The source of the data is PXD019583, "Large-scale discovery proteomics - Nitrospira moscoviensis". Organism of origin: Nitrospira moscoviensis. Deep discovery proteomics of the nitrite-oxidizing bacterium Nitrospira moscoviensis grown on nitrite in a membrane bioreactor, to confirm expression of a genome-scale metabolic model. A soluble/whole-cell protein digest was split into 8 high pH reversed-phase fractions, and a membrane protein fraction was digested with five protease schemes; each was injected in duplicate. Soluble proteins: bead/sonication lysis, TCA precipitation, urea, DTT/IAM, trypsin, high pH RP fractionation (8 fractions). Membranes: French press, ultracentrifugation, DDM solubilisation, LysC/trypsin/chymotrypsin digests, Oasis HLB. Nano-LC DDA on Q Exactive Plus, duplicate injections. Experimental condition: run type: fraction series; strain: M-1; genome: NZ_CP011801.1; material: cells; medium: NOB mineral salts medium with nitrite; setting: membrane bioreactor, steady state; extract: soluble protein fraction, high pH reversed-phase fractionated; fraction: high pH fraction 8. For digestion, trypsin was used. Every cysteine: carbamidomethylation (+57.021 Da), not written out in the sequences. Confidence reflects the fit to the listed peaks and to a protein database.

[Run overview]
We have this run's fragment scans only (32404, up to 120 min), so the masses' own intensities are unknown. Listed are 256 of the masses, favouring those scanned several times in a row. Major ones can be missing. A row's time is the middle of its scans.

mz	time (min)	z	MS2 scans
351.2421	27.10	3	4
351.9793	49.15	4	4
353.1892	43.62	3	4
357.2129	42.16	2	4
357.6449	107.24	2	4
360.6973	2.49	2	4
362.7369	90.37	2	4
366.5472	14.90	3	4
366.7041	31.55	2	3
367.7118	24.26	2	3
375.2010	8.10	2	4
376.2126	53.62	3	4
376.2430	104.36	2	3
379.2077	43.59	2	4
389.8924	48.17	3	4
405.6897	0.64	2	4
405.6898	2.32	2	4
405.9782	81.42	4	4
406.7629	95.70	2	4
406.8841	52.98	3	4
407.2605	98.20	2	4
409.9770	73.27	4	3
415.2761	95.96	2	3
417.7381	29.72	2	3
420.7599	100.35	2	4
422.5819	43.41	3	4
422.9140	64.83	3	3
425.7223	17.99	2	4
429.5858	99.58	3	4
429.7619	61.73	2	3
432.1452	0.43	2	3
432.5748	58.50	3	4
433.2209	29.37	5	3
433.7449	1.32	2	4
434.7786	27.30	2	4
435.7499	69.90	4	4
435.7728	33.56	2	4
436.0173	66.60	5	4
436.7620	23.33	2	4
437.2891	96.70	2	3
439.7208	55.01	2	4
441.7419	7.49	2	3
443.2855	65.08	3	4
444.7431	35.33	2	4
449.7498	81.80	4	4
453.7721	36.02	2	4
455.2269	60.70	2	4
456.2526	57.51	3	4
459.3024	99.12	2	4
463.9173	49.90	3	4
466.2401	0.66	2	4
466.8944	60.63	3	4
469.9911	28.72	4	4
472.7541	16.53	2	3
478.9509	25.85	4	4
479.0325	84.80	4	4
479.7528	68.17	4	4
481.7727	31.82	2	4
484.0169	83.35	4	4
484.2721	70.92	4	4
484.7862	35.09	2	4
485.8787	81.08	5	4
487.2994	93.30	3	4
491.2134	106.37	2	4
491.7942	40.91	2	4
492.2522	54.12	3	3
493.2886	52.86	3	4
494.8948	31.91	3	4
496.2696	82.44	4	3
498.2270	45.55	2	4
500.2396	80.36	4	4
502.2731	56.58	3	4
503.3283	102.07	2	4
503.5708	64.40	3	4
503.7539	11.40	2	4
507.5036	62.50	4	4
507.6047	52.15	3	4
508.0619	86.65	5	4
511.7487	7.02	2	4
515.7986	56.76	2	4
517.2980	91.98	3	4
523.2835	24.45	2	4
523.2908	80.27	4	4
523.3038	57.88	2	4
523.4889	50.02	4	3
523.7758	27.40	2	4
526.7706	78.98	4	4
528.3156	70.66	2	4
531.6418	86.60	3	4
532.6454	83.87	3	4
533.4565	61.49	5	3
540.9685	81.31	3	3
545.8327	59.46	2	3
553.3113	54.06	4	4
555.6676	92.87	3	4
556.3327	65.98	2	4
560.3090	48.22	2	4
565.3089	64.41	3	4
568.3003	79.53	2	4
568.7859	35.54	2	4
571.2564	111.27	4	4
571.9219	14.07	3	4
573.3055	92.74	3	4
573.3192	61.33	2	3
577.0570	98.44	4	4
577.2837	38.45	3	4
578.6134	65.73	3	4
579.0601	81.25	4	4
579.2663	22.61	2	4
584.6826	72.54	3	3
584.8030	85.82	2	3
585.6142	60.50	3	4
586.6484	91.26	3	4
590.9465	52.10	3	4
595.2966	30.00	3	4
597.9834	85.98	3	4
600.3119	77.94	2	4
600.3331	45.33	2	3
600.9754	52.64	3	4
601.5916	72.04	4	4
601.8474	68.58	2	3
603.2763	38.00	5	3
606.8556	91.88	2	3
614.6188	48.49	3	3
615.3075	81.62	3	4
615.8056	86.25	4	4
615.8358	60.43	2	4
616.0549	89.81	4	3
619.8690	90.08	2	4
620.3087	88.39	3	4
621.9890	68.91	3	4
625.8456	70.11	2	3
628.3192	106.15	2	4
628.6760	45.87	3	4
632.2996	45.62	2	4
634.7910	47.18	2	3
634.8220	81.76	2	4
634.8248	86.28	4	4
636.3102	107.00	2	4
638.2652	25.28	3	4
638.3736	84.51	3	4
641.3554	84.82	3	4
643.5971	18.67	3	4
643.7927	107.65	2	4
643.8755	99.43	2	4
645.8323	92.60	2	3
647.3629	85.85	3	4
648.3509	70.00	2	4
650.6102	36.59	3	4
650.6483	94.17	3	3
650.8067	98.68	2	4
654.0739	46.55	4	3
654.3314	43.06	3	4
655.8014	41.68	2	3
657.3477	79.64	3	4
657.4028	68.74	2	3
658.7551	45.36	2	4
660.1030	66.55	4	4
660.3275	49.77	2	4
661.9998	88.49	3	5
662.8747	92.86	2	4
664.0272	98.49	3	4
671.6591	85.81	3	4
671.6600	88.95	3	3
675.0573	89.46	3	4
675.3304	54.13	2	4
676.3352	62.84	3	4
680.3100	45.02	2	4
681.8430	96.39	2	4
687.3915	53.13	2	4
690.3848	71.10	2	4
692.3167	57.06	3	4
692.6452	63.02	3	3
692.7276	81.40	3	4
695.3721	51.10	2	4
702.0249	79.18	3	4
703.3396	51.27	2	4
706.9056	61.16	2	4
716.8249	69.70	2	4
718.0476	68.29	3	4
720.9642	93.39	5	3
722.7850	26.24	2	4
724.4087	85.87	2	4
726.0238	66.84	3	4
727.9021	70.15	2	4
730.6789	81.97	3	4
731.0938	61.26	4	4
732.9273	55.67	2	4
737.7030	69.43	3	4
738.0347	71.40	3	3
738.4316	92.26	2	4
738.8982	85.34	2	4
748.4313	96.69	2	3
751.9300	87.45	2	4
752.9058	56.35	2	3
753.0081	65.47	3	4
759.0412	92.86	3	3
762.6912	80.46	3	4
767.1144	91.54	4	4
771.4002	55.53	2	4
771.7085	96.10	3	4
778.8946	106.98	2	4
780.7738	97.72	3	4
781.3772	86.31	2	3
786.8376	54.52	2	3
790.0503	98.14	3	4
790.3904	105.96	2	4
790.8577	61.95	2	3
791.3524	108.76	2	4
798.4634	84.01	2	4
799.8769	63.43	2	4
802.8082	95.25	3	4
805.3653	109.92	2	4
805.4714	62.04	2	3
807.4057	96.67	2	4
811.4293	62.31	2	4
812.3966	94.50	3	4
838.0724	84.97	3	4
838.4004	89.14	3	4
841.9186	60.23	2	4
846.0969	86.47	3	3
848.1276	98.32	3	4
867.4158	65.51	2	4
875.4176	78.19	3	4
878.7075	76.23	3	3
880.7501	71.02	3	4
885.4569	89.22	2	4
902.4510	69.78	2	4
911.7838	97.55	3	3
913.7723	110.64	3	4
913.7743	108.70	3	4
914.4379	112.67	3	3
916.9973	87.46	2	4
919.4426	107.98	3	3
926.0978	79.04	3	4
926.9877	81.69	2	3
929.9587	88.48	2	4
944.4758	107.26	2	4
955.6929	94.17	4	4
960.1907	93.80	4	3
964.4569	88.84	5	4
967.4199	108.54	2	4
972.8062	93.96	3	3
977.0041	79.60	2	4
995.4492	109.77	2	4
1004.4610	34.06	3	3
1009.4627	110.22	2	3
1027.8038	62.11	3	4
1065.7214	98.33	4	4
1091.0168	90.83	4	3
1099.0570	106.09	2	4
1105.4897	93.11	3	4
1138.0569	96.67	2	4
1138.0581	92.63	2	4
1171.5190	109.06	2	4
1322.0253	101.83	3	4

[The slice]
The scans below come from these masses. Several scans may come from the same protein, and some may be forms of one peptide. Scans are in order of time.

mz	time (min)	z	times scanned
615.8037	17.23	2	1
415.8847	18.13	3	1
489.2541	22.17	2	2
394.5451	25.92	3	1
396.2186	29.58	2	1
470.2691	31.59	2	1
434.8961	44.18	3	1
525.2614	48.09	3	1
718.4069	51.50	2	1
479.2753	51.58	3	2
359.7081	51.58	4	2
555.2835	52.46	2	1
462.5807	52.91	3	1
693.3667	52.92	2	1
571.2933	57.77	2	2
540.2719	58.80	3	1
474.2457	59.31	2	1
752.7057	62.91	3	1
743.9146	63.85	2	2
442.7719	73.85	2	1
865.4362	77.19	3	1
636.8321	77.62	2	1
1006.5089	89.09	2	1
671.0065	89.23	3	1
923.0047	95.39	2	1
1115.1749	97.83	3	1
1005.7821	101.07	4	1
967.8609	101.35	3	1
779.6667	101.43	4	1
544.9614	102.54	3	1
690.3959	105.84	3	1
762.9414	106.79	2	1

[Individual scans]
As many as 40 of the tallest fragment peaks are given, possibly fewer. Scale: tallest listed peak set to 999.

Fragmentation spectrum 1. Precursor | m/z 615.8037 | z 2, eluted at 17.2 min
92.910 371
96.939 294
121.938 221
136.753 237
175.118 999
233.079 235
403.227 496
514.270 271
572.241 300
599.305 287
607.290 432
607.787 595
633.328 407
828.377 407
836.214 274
Best match: REELANDVER (highly likely)
Peaks accounted for:
- 175.118: y1
- 403.227: y3
- 599.305: b5
- 607.290: parent-NH3++
- 607.787: parent-NH3++ isotope
- 828.377: b7

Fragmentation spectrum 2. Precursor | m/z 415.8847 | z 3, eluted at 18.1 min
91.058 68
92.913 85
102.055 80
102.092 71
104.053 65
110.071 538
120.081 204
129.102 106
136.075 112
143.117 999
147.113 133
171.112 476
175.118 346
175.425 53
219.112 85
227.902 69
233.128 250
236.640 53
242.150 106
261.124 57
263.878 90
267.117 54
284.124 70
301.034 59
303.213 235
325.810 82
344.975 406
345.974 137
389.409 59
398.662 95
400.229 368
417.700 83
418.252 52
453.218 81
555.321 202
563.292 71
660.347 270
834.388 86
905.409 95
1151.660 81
Best match: GLAVASEEADKR (almost certain)
Peaks accounted for:
- 102.055: imm(E)
- 143.117: a2
- 171.112: b2
- 175.118: y1
- 242.150: b3
- 303.213: y2
- 400.229: y3-H2O
- 417.700: y7++
- 453.218: y8++
- 834.388: y7

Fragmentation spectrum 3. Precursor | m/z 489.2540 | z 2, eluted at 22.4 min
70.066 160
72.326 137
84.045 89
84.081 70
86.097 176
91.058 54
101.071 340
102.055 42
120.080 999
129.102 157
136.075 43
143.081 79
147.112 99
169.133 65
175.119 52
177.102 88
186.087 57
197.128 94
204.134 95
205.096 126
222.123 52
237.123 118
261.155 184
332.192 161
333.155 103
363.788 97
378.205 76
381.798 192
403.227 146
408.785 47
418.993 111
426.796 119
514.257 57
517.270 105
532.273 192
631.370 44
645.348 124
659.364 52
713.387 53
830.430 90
Best match: FGQIEAAGGK (almost certain)
Peaks accounted for:
- 84.045: imm(E-H2O)
- 84.081: imm(K-NH3)
- 86.097: imm(L/I)
- 101.071: imm(Q)
- 102.055: imm(E)
- 120.080: imm(F)
- 129.102: y1-H2O
- 143.081: int. AA
- 147.112: y1
- 177.102: a2
- 186.087: int. GQ
- 204.134: y2
- 205.096: b2
- 261.155: y3
- 332.192: y4
- 333.155: b3
- 378.205: y8-H2O++
- 403.227: y5
- 514.257: y6-H2O
- 532.273: y6
- 645.348: y7
- 830.430: y9

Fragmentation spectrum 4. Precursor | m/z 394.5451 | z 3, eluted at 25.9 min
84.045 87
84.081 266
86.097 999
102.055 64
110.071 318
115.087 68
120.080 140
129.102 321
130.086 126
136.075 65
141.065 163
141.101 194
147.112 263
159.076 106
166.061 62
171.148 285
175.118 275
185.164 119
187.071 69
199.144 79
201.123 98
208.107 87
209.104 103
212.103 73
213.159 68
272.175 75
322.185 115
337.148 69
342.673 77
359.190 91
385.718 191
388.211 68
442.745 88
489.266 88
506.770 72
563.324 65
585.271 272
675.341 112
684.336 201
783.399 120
Best match: ADLVVVGTHDR (almost certain)
Peaks accounted for:
- 86.097: imm(L/I)
- 110.071: imm(H)
- 159.076: a2
- 175.118: y1
- 187.071: b2
- 342.673: y6++
- 585.271: y5
- 684.336: y6
- 783.399: y7

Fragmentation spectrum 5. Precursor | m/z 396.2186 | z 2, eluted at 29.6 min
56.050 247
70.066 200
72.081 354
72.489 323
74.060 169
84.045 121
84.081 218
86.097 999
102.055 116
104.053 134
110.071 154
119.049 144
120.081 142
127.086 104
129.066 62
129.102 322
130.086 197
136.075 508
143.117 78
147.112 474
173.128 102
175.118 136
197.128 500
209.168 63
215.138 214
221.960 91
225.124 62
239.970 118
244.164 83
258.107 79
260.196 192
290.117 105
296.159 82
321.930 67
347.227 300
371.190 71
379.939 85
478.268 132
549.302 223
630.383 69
Best match: ELAMSIK (almost certain)
Peaks accounted for:
- 84.045: imm(E-H2O)
- 84.081: imm(K-NH3)
- 86.097: imm(L/I)
- 102.055: a1
- 104.053: imm(M)
- 129.102: y1-H2O
- 130.086: y1-NH3
- 147.112: y1
- 215.138: a2
- 225.124: b2-H2O
- 260.196: y2
- 290.117: int. AMS
- 296.159: b3-H2O
- 347.227: y3
- 478.268: y4
- 549.302: y5

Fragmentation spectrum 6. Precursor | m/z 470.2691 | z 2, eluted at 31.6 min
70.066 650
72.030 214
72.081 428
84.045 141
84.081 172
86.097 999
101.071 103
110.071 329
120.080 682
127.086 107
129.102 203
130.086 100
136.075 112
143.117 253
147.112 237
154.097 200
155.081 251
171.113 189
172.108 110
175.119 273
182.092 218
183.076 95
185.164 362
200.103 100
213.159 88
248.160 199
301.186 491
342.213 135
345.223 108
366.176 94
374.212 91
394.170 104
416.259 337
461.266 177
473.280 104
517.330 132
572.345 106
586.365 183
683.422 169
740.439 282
Best match: QAGPGLAGLR (almost certain)
Peaks accounted for:
- 70.066: imm(P)
- 84.045: imm(Q-NH3)
- 86.097: imm(L/I)
- 101.071: a1
- 127.086: int. GP-CO
- 143.117: int. GL-CO
- 155.081: int. GP
- 171.113: int. GL
- 172.108: a2
- 175.119: y1
- 182.092: b2-H2O
- 183.076: b2-NH3
- 200.103: b2
- 342.213: y7++
- 345.223: y3
- 394.170: b5-NH3
- 416.259: y4
- 461.266: parent-H2O++
- 586.365: y6
- 683.422: y7
- 740.439: y8

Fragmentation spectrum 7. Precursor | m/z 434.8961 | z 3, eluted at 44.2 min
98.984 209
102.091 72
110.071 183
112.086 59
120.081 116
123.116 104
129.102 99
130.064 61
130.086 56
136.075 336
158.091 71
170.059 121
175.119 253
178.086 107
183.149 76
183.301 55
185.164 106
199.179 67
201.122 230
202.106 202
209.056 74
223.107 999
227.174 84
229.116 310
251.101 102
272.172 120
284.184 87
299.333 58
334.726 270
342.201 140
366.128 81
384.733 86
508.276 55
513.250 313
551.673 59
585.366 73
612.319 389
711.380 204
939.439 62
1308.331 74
Best match: SYDLLVVGSHGR (almost certain)
Peaks accounted for:
- 110.071: imm(H)
- 112.086: imm(R-NH3)
- 136.075: imm(Y)
- 158.091: y1-NH3
- 175.119: y1
- 199.179: int. LL-CO
- 201.122: int. DL-CO
- 223.107: a2
- 227.174: int. LL
- 229.116: int. DL
- 251.101: b2
- 342.201: int. DLL
- 366.128: b3
- 513.250: y5
- 612.319: y6
- 711.380: y7

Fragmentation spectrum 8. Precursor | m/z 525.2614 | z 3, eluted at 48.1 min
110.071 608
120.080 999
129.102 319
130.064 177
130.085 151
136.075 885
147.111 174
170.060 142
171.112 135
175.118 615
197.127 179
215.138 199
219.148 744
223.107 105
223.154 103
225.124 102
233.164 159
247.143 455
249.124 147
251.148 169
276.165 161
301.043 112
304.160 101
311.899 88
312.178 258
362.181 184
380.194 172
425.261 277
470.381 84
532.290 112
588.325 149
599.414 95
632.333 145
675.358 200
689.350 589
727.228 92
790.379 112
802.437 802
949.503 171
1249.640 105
Best match: EIHIGYADSYIHR (almost certain)
Peaks accounted for:
- 110.071: imm(H)
- 136.075: imm(Y)
- 171.112: int. IG
- 175.118: y1
- 215.138: a2
- 223.154: int. IH-CO
- 225.124: b2-H2O
- 247.143: b4++
- 251.148: int. IH
- 312.178: y2
- 362.181: b3-H2O
- 380.194: b3
- 425.261: y3
- 532.290: b5-H2O
- 588.325: y4
- 675.358: y5
- 790.379: y6

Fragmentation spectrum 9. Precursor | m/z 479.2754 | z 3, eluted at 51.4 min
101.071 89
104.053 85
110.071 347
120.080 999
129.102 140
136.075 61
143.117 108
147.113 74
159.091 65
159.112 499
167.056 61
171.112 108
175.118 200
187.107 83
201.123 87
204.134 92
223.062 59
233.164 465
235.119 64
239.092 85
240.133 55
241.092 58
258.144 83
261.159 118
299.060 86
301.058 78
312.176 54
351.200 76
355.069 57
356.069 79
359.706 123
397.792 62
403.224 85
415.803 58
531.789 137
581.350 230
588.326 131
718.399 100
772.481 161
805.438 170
Best match: FLLGSISHGIVHR (almost certain)
Peaks accounted for:
- 110.071: imm(H)
- 120.080: imm(F)
- 143.117: int. LG-CO
- 171.112: int. LG
- 175.118: y1
- 201.123: int. SI
- 233.164: a2
- 240.133: int. LGS-H2O
- 258.144: int. LGS
- 261.159: b2
- 312.176: y2
- 351.200: y6-NH3++
- 359.706: y6++
- 403.224: y7++
- 531.789: y10++
- 581.350: y5
- 588.326: y11++
- 718.399: b7
- 805.438: y7

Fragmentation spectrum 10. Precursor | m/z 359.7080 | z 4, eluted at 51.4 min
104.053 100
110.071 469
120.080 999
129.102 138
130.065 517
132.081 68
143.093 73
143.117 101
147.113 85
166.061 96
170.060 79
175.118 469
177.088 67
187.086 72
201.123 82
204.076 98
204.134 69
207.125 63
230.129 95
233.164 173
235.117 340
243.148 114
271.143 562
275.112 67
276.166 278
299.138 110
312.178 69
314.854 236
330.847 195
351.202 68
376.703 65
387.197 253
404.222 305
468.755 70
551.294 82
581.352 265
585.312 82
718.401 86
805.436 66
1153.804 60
The same neutral mass as scan 9, at another charge and at about the same time. The peaks in common include that scan's b7, y1, y2, y5 and y7.
Best match: FLLGSISHGIVHR (highly likely)
Peaks accounted for:
- 110.071: imm(H)
- 120.080: imm(F)
- 175.118: y1
- 233.164: a2
- 243.148: b2-H2O
- 312.178: y2
- 351.202: y6-NH3++
- 581.352: y5
- 718.401: b7
- 805.436: y7

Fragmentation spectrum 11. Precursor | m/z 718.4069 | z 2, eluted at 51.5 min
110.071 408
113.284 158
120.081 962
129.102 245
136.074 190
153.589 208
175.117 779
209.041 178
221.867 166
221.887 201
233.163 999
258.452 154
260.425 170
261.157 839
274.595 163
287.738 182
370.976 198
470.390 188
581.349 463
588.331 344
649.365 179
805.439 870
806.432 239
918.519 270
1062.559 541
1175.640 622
The same neutral mass as scan 10, at another charge and at about the same time. Recurring here: scan 10's y1, y5 and y7.
Best match: FLLGSISHGIVHR (highly likely)
Peaks accounted for:
- 110.071: imm(H)
- 120.081: imm(F)
- 175.117: y1
- 233.163: a2
- 261.157: b2
- 581.349: y5
- 588.331: y11++
- 805.439: y7
- 918.519: y8

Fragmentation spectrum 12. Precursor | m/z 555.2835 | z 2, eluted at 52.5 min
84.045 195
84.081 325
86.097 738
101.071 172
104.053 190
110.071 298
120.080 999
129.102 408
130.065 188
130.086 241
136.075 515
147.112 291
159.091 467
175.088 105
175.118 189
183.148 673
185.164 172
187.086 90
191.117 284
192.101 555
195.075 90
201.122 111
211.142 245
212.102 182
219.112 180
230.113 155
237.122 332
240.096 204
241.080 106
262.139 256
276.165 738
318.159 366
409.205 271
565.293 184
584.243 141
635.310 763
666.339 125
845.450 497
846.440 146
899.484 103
Best match: YTPLPFDTR (almost certain)
Peaks accounted for:
- 86.097: imm(L/I)
- 120.080: imm(F)
- 136.075: imm(Y)
- 175.118: y1
- 183.148: int. PL-CO
- 211.142: int. PL
- 237.122: a2
- 276.165: y2
- 318.159: y5++
- 635.310: y5
- 845.450: y7

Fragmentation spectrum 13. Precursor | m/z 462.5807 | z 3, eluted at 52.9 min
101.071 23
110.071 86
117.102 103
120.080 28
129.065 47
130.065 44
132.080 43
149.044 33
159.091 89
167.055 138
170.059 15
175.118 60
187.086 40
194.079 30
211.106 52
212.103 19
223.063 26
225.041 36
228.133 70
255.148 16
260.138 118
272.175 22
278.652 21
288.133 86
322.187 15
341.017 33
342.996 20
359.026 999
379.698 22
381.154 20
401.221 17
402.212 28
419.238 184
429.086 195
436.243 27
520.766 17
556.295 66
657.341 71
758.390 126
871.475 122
Best match: VQTWLTTHPFR (almost certain)
Peaks accounted for:
- 101.071: imm(Q)
- 110.071: imm(H)
- 120.080: imm(F)
- 159.091: imm(W)
- 175.118: y1
- 211.106: b2-NH3
- 228.133: b2
- 278.652: y4++
- 322.187: y2
- 379.698: y6++
- 402.212: y3-NH3
- 419.238: y3
- 436.243: y7++
- 520.766: y8-NH3++
- 556.295: y4
- 657.341: y5
- 758.390: y6
- 871.475: y7

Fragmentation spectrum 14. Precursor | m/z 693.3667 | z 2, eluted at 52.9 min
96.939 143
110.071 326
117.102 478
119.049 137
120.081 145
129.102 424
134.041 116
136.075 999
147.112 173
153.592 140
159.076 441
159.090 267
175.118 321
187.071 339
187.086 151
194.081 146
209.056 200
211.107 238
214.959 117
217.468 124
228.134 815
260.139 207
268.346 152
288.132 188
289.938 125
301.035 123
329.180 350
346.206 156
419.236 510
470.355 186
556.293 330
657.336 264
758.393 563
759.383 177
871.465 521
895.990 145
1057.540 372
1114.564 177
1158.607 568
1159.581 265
Same neutral mass as scan 13, in a different charge state and at about the same time. The peaks in common include scan 13's b2, y1, y3, y4, y5, y6 and y7.
Best match: VQTWLTTHPFR (almost certain)
Peaks accounted for:
- 110.071: imm(H)
- 120.081: imm(F)
- 159.090: imm(W)
- 175.118: y1
- 211.107: b2-NH3
- 228.134: b2
- 260.139: int. TW-CO
- 288.132: int. TW
- 329.180: b3
- 419.236: y3
- 556.293: y4
- 657.336: y5
- 758.393: y6
- 871.465: y7
- 1057.540: y8
- 1158.607: y9

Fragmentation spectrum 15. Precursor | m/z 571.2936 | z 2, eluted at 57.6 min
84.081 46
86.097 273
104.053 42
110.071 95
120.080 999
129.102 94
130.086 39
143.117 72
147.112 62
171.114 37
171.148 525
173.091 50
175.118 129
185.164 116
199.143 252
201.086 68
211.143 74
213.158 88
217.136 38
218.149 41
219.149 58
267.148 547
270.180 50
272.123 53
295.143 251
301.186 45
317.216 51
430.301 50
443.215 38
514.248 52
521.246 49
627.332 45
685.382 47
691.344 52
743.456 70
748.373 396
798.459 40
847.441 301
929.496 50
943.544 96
Best match: FFVGGINTMR (almost certain)
Peaks accounted for:
- 86.097: imm(L/I)
- 104.053: imm(M)
- 120.080: imm(F)
- 143.117: int. GI-CO
- 171.114: int. GI
- 175.118: y1
- 267.148: a2
- 295.143: b2
- 521.246: y4
- 748.373: y7
- 847.441: y8
Further peaks fit a co-eluting peptide: VVAEALEIVAK/2 at m/z 571.34, with y1 147.112, b2 199.143, y2 218.149, b3 270.180, y3 317.216, y4 430.301, y9 943.544

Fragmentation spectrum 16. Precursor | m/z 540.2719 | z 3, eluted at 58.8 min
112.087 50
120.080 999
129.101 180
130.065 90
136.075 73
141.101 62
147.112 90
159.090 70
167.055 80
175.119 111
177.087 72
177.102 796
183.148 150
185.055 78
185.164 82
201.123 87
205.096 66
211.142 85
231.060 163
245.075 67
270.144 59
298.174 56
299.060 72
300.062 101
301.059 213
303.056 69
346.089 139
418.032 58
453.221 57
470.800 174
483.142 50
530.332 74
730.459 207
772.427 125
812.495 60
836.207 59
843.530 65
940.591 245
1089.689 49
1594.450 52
Best match: GFDDDEPLSLNLRK (highly likely)
Peaks accounted for:
- 112.087: imm(R-NH3)
- 120.080: imm(F)
- 129.101: y1-H2O
- 147.112: y1
- 177.102: a2
- 183.148: int. PL-CO
- 201.123: int. LS
- 205.096: b2
- 211.142: int. PL
- 231.060: int. DD
- 245.075: int. DE
- 298.174: int. PLS
- 346.089: int. DDD
- 470.800: y8++
- 530.332: y4
- 730.459: y6
- 843.530: y7
- 940.591: y8

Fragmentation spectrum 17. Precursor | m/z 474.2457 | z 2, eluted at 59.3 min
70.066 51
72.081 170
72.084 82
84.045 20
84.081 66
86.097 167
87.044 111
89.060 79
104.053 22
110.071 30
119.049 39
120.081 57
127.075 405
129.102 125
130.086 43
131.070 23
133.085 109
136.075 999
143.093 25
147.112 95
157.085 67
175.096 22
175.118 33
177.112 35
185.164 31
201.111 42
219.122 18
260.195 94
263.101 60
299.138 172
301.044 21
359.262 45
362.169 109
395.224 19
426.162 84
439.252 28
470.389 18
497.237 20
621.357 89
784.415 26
Best match: YYFDVIK (almost certain)
Peaks accounted for:
- 72.081: imm(V)
- 84.081: imm(K-NH3)
- 86.097: imm(L/I)
- 120.081: imm(F)
- 129.102: y1-H2O
- 130.086: y1-NH3
- 136.075: imm(Y)
- 147.112: y1
- 260.195: y2
- 263.101: int. FD
- 299.138: a2
- 359.262: y3
- 362.169: int. FDV
- 426.162: int. YFD
- 621.357: y5
- 784.415: y6

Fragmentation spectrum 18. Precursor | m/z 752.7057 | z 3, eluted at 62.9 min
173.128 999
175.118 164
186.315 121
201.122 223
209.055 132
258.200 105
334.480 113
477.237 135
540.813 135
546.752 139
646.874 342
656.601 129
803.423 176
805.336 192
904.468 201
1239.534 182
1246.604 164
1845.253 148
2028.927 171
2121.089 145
Best match: TVCDIHHAASFITDQTQALK (highly likely)
Peaks accounted for:
- 173.128: a2
- 201.122: b2
- 546.752: b10++
- 803.423: y7
- 904.468: y8
- 1239.534: b11

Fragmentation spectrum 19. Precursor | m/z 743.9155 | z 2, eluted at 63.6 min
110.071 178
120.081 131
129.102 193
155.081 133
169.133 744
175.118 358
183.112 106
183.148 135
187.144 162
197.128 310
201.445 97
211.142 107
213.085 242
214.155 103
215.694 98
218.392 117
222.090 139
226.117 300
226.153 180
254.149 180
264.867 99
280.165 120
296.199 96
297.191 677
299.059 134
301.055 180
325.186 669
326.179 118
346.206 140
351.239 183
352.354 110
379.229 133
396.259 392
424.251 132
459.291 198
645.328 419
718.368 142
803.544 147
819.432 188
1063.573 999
Best match: AGPVVPTTFSALGAAK (highly likely)
Peaks accounted for:
- 120.081: imm(F)
- 129.102: y1-H2O
- 226.117: b3
- 254.149: int. GPV
- 297.191: a4
- 325.186: b4
- 346.206: y4
- 396.259: a5
- 424.251: b5
- 459.291: y5
- 1063.573: y11

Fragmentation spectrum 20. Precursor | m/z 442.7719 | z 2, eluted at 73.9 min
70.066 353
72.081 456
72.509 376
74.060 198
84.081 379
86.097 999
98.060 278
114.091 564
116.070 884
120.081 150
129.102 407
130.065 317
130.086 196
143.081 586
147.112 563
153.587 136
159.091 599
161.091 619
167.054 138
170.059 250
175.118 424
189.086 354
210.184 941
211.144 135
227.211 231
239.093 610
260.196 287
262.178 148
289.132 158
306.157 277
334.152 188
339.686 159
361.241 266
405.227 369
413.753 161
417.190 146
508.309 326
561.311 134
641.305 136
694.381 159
Best match: not identified

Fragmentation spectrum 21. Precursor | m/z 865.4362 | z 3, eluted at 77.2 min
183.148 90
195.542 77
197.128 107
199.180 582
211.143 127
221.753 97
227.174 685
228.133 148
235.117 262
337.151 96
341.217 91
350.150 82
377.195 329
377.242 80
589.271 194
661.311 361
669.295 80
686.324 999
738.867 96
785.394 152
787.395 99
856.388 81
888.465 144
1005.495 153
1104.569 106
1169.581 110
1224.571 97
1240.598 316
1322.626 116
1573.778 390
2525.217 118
Best match: ILVQSMAFMPHVAQQQVPPDAMR (highly likely)
Peaks accounted for:
- 197.128: int. VP
- 199.180: a2
- 227.174: b2
- 228.133: int. VQ
- 235.117: int. PH
- 341.217: int. LVQ
- 350.150: int. MAF
- 377.195: y3
- 589.271: y5
- 669.295: y6-NH3
- 686.324: y6
- 738.867: y13++
- 785.394: y7
- 787.395: y14++
- 1169.581: y10
- 1240.598: y11
- 1573.778: y14

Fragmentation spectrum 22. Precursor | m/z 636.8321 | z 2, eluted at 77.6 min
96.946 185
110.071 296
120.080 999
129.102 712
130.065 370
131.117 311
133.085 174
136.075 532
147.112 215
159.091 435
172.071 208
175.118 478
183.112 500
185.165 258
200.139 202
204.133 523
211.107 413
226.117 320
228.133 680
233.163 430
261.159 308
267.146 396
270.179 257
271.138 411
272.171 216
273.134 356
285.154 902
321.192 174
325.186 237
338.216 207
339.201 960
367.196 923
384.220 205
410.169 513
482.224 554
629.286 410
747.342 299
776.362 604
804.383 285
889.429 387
Best match: LNGVIFFDYGK (almost certain)
Peaks accounted for:
- 120.080: imm(F)
- 129.102: y1-H2O
- 136.075: imm(Y)
- 147.112: y1
- 172.071: int. NG
- 200.139: a2
- 204.133: y2
- 211.107: b2-NH3
- 228.133: b2
- 233.163: int. IF-CO
- 261.159: int. IF
- 267.146: b3-H2O
- 270.179: int. GVI
- 271.138: int. NGV
- 285.154: b3
- 367.196: y3
- 384.220: b4
- 410.169: int. FFD
- 482.224: y4
- 629.286: y5
- 776.362: y6
- 889.429: y7

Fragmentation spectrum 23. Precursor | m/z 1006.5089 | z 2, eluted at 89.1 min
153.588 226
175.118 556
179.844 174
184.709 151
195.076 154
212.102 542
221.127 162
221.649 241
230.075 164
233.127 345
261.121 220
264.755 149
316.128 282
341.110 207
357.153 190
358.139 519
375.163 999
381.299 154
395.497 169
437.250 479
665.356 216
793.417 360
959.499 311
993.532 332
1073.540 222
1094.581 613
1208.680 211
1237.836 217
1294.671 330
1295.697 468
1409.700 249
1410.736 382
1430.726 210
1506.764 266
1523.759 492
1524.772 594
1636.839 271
Best match: NPYLNDSLTSLQLDVYR picked at isotope +1 (almost certain)
Peaks accounted for:
- 175.118: y1
- 195.076: b2-NH3
- 212.102: b2
- 230.075: int. ND
- 233.127: int. PY-CO
- 261.121: int. PY
- 357.153: b3-H2O
- 358.139: b3-NH3
- 375.163: b3
- 437.250: y3
- 665.356: y5
- 793.417: y6
- 993.532: y8
- 1094.581: y9
- 1409.700: y12
- 1523.759: y13
- 1524.772: y13 isotope
- 1636.839: y14

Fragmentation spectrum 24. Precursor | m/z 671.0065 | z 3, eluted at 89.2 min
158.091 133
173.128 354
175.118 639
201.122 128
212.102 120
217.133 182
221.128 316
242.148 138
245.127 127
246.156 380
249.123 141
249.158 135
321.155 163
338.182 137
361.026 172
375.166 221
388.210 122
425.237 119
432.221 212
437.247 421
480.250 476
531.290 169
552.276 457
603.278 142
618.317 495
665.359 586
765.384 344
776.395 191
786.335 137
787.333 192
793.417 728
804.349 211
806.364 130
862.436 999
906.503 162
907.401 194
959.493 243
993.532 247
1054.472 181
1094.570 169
Best match: NPYLNDSLTSLQLDVYR (almost certain)
Peaks accounted for:
- 158.091: y1-NH3
- 173.128: int. SL-CO
- 175.118: y1
- 201.122: int. SL
- 212.102: b2
- 242.148: int. LQ
- 321.155: y2-NH3
- 338.182: y2
- 375.166: b3
- 388.210: y6-H2O++
- 437.247: y3
- 552.276: y4
- 603.278: int. PYLND
- 665.359: y5
- 776.395: y6-NH3
- 786.335: b7-H2O
- 787.333: b7-NH3
- 793.417: y6
- 804.349: b7
- 906.503: y7
- 993.532: y8
- 1094.570: y9

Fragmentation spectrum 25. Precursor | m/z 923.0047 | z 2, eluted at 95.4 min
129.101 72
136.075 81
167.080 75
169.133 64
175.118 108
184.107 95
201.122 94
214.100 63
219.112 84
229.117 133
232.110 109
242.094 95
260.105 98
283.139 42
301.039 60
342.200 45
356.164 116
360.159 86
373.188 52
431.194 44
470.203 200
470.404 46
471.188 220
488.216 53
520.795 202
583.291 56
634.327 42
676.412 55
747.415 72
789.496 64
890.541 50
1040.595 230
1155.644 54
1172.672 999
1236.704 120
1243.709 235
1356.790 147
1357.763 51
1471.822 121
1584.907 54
Best match: QMLDLAPGQTLFLIQR picked at isotope +1 (almost certain)
Peaks accounted for:
- 175.118: y1
- 201.122: int. LD-CO
- 229.117: int. LD
- 232.110: a2
- 242.094: b2-H2O
- 260.105: b2
- 283.139: int. PGQ
- 342.200: int. LDL
- 356.164: b3-NH3
- 360.159: int. MLD
- 373.188: b3
- 470.203: b4-H2O
- 471.188: b4-NH3
- 488.216: b4
- 583.291: b5-H2O
- 676.412: y5
- 789.496: y6
- 890.541: y7
- 1155.644: y10-NH3
- 1172.672: y10
- 1243.709: y11
- 1356.790: y12
- 1471.822: y13
- 1584.907: y14

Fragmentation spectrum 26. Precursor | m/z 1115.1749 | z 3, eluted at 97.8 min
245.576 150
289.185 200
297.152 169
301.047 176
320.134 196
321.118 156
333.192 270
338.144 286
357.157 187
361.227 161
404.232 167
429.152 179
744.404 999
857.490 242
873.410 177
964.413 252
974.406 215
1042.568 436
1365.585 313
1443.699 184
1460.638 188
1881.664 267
Best match: FKGQMMGGMGGEAGMASAAEAMAQGQLPWTAAAK picked at isotope +1 (about even)
Peaks accounted for:
- 289.185: y3
- 333.192: b3
- 744.404: y7
- 857.490: y8
- 1042.568: y10

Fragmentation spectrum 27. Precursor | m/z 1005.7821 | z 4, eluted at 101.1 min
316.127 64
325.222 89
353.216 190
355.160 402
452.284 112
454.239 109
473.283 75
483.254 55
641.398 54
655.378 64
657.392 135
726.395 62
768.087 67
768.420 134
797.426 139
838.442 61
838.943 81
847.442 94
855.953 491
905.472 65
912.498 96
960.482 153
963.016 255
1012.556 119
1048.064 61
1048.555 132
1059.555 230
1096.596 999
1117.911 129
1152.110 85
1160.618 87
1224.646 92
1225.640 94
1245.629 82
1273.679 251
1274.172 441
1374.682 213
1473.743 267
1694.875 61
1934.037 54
Best match: ILSFAGHAYVWEVPEQPAVTLPPQLARPWYEVAQR picked at isotope +1 (highly likely)
Peaks accounted for:
- 316.127: int. WE
- 355.160: int. PEQ
- 473.283: y4
- 726.395: b7
- 797.426: b8
- 847.442: y14-NH3++
- 855.953: y14++
- 912.498: y15++
- 960.482: b9
- 963.016: y16++
- 1012.556: y17++
- 1048.064: y18++
- 1059.555: b10
- 1096.596: y19++
- 1152.110: y20-NH3++
- 1160.618: y20++
- 1245.629: b11
- 1273.679: y22++
- 1274.172: y22++ isotope
- 1374.682: b12
- 1473.743: b13

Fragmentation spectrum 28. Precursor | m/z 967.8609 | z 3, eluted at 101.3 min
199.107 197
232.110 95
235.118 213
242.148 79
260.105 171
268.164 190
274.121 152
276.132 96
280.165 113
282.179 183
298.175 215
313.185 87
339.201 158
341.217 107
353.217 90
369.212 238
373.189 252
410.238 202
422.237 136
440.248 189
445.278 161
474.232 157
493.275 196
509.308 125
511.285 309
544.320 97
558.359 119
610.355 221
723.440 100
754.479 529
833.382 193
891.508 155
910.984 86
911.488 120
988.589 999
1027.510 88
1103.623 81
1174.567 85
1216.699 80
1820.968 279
Best match: TPVAAAVLCVVPTFQMLDPHPVIGLQK (almost certain)
Peaks accounted for:
- 199.107: b2
- 232.110: int. CV-CO
- 235.118: int. PH
- 242.148: int. LQ
- 260.105: int. CV
- 268.164: int. PVA
- 274.121: int. LC
- 276.132: int. FQ
- 280.165: b3-H2O
- 298.175: b3
- 313.185: int. VAAA
- 339.201: int. PVAA
- 341.217: a4
- 369.212: b4
- 373.189: int. VLC
- 410.238: int. PVAAA
- 422.237: b5-H2O
- 440.248: b5
- 445.278: y4
- 474.232: int. PTFQ
- 493.275: b6-H2O
- 509.308: int. PVAAAV
- 511.285: b6
- 544.320: int. PHPVI
- 558.359: y5
- 610.355: b7
- 723.440: b8
- 754.479: y7
- 910.984: y16++
- 911.488: y16++ isotope
- 988.589: y9
- 1103.623: y10
- 1216.699: y11
- 1820.968: y16

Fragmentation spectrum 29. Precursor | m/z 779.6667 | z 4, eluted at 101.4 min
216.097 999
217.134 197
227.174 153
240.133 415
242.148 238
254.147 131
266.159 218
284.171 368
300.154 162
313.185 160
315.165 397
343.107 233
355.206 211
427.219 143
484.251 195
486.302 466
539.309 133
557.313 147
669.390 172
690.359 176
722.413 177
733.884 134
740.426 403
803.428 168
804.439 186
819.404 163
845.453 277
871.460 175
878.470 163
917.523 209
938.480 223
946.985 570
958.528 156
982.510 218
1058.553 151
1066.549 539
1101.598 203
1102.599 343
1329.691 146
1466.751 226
Best match: SQVLGALAMLPAAPTIDHEELLTFIEAHK (almost certain)
Peaks accounted for:
- 216.097: b2
- 227.174: int. LL
- 240.133: int. PAA
- 242.148: int. LGA
- 266.159: y2-H2O
- 284.171: y2
- 313.185: int. GALA
- 315.165: b3
- 355.206: y3
- 427.219: int. PTID
- 484.251: y4
- 669.390: b7
- 722.413: b8-H2O
- 733.884: y12++
- 740.426: b8
- 845.453: y7
- 871.460: b9
- 938.480: y16-NH3++
- 946.985: y16++
- 958.528: y8
- 982.510: y17++
- 1066.549: y19++
- 1329.691: y11
- 1466.751: y12

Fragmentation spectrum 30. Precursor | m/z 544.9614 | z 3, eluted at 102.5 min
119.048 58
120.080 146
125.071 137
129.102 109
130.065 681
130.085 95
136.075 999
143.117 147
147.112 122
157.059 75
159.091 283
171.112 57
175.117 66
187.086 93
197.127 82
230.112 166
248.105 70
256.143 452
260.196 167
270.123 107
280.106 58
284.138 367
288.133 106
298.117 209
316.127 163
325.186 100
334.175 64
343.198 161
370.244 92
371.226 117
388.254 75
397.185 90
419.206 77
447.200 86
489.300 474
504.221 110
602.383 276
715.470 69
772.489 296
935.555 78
Best match: EWVPWYGLITQLK (almost certain)
Peaks accounted for:
- 129.102: y1-H2O
- 130.085: y1-NH3
- 136.075: imm(Y)
- 143.117: int. GL-CO
- 147.112: y1
- 159.091: imm(W)
- 171.112: int. GL
- 197.127: int. VP
- 230.112: int. TQ
- 256.143: int. PW-CO
- 260.196: y2
- 284.138: int. PW
- 288.133: a2
- 298.117: b2-H2O
- 316.127: b2
- 325.186: int. ITQ-H2O
- 334.175: int. YGL
- 343.198: int. ITQ
- 370.244: y3-H2O
- 371.226: y3-NH3
- 388.254: y3
- 397.185: b3-H2O
- 447.200: int. PWY
- 489.300: y4
- 504.221: int. PWYG
- 602.383: y5
- 715.470: y6
- 772.489: y7
- 935.555: y8

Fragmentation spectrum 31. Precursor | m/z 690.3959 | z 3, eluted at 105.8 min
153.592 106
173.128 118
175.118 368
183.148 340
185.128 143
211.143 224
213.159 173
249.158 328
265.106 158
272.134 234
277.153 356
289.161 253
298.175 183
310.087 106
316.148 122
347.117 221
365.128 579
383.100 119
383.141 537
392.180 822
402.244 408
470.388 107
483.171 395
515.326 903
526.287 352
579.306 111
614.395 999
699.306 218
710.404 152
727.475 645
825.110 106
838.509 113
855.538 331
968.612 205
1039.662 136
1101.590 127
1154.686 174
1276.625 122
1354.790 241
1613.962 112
Best match: YLDLPISLDALQLVLLNR (highly likely)
Peaks accounted for:
- 175.118: y1
- 183.148: int. LP-CO
- 185.128: int. AL
- 211.143: int. LP
- 213.159: int. LV
- 249.158: a2
- 272.134: y2-NH3
- 277.153: b2
- 289.161: y2
- 298.175: int. PIS
- 316.148: int. SLD
- 392.180: b3
- 402.244: y3
- 515.326: y4
- 526.287: int. PISLD
- 614.395: y5
- 727.475: y6
- 838.509: y7-NH3
- 855.538: y7
- 968.612: y8
- 1039.662: y9
- 1101.590: b10
- 1154.686: y10
- 1354.790: y12

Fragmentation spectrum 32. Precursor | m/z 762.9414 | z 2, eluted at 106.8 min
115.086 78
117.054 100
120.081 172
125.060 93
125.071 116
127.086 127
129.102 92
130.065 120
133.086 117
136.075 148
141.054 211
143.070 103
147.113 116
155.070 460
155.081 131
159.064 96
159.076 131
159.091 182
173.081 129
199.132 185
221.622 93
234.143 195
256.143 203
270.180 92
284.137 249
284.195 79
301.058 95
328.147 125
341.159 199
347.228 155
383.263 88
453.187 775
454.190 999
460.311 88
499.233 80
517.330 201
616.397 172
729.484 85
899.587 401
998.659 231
Best match: DAGPWVGLLVGLLSK (almost certain)
Peaks accounted for:
- 129.102: y1-H2O
- 147.113: y1
- 159.076: a2
- 159.091: imm(W)
- 234.143: y2
- 270.180: int. VGL
- 284.195: int. GLL
- 341.159: int. GPW
- 347.228: y3
- 383.263: int. VGLL
- 460.311: y4
- 517.330: y5
- 616.397: y6
- 729.484: y7
- 899.587: y9
- 998.659: y10

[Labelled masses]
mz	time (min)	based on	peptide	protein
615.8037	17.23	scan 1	REELANDVER	Outer membrane protein assembly factor BamA (A0A0K2GH52)
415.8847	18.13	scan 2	GLAVASEEADKR	Uncharacterized protein (A0A0K2GF38)
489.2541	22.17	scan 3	FGQIEAAGGK	Outer membrane protein assembly factor BamA (A0A0K2GH52)
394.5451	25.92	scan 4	ADLVVVGTHDR	Putative Universal stress protein (A0A0K2GH84)
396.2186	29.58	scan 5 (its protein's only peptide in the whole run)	ELAMSIK	Sulfatase-modifying factor enzyme-like domain-containing protein (A0A0K2GGS3) (rests on one peptide)
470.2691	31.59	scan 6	QAGPGLAGLR	Indoleamine 2,3-dioxygenase (A0A0K2G855)
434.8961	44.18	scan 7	SYDLLVVGSHGR	Putative Universal stress protein (A0A0K2GH84)
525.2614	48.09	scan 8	EIHIGYADSYIHR	Indoleamine 2,3-dioxygenase (A0A0K2G855)
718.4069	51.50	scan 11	FLLGSISHGIVHR	Putative Universal stress protein (A0A0K2GH84)
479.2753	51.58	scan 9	FLLGSISHGIVHR	Putative Universal stress protein (A0A0K2GH84)
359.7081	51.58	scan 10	FLLGSISHGIVHR	Putative Universal stress protein (A0A0K2GH84)
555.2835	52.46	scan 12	YTPLPFDTR	Outer membrane protein assembly factor BamA (A0A0K2GH52)
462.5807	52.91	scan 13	VQTWLTTHPFR	Putative Universal stress protein (A0A0K2GH84)
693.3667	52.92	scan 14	VQTWLTTHPFR	Putative Universal stress protein (A0A0K2GH84)
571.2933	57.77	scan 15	FFVGGINTMR	Outer membrane protein assembly factor BamA (A0A0K2GH52)
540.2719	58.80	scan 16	GFDDDEPLSLNLRK	Outer membrane protein assembly factor BamA (A0A0K2GH52)
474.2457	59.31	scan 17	YYFDVIK	Outer membrane protein assembly factor BamA (A0A0K2GH52)
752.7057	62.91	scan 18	TVCDIHHAASFITDQTQALK	Putative Universal stress protein (A0A0K2GH84)
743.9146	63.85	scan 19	AGPVVPTTFSALGAAK	Outer membrane protein assembly factor BamA (A0A0K2GH52)
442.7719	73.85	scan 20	unassigned	-
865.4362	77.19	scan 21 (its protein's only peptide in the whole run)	ILVQSMAFMPHVAQQQVPPDAMR	Putative UDP-alpha-N-acetylglucosamine 3-alpha-N-acetyl-L-fucosaminyltransferase (A0A0K2GGZ6) (rests on one peptide)
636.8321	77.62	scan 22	LNGVIFFDYGK	Outer membrane protein assembly factor BamA (A0A0K2GH52)
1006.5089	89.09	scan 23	NPYLNDSLTSLQLDVYR picked at isotope +1	Outer membrane protein assembly factor BamA (A0A0K2GH52)
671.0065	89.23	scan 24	NPYLNDSLTSLQLDVYR	Outer membrane protein assembly factor BamA (A0A0K2GH52)
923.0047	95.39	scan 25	QMLDLAPGQTLFLIQR picked at isotope +1	Uncharacterized protein (A0A0K2GF38)
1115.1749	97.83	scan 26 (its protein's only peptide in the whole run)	FKGQMMGGMGGEAGMASAAEAMAQGQLPWTAAAK picked at isotope +1 (uncertain)	Light-independent protochlorophyllide reductase subunit B-like C-terminal domain-containing protein (A0A0K2G763), if the peptide is right (rests on one peptide)
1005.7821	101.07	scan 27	ILSFAGHAYVWEVPEQPAVTLPPQLARPWYEVAQR picked at isotope +1	Indoleamine 2,3-dioxygenase (A0A0K2G855)
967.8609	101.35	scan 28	TPVAAAVLCVVPTFQMLDPHPVIGLQK	Putative Universal stress protein (A0A0K2GH84)
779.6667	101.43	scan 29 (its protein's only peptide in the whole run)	SQVLGALAMLPAAPTIDHEELLTFIEAHK	vapC (rests on one peptide)
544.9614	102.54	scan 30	EWVPWYGLITQLK	Outer membrane protein assembly factor BamA (A0A0K2GH52)
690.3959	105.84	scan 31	YLDLPISLDALQLVLLNR	Uncharacterized protein (A0A0K2GF38)
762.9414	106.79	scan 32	DAGPWVGLLVGLLSK	Uncharacterized protein (A0A0K2GF38)

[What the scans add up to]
- Scans 1, 3, 12, 15, 16, 17, 19, 22, 23, 24 and 30: 10 peptides of Outer membrane protein assembly factor BamA (NITMOv2_3540, A0A0K2GH52). These scans cover residues 220-232, 245-254, 502-518, 626-641, 648-657, 665-674, 681-696 and 714-738 of its 780 residues.
- Scans 2, 25, 31 and 32: 4 peptides of Uncharacterized protein (NITMOv2_3176, A0A0K2GF38). These scans cover residues 274-291, 398-424 and 463-478 of its 481 residues.
- Scans 4, 7, 9, 10, 11, 13, 14, 18 and 28: 6 peptides of Putative Universal stress protein (NITMOv2_3935, A0A0K2GH84). These scans cover residues 85-115, 164-201, 247-258 and 264-276 of its 285 residues.
- Scans 6, 8 and 27: 3 peptides of Indoleamine 2,3-dioxygenase (NITMOv2_0702, A0A0K2G855). These scans cover residues 82-116, 172-181 and 352-364 of its 402 residues.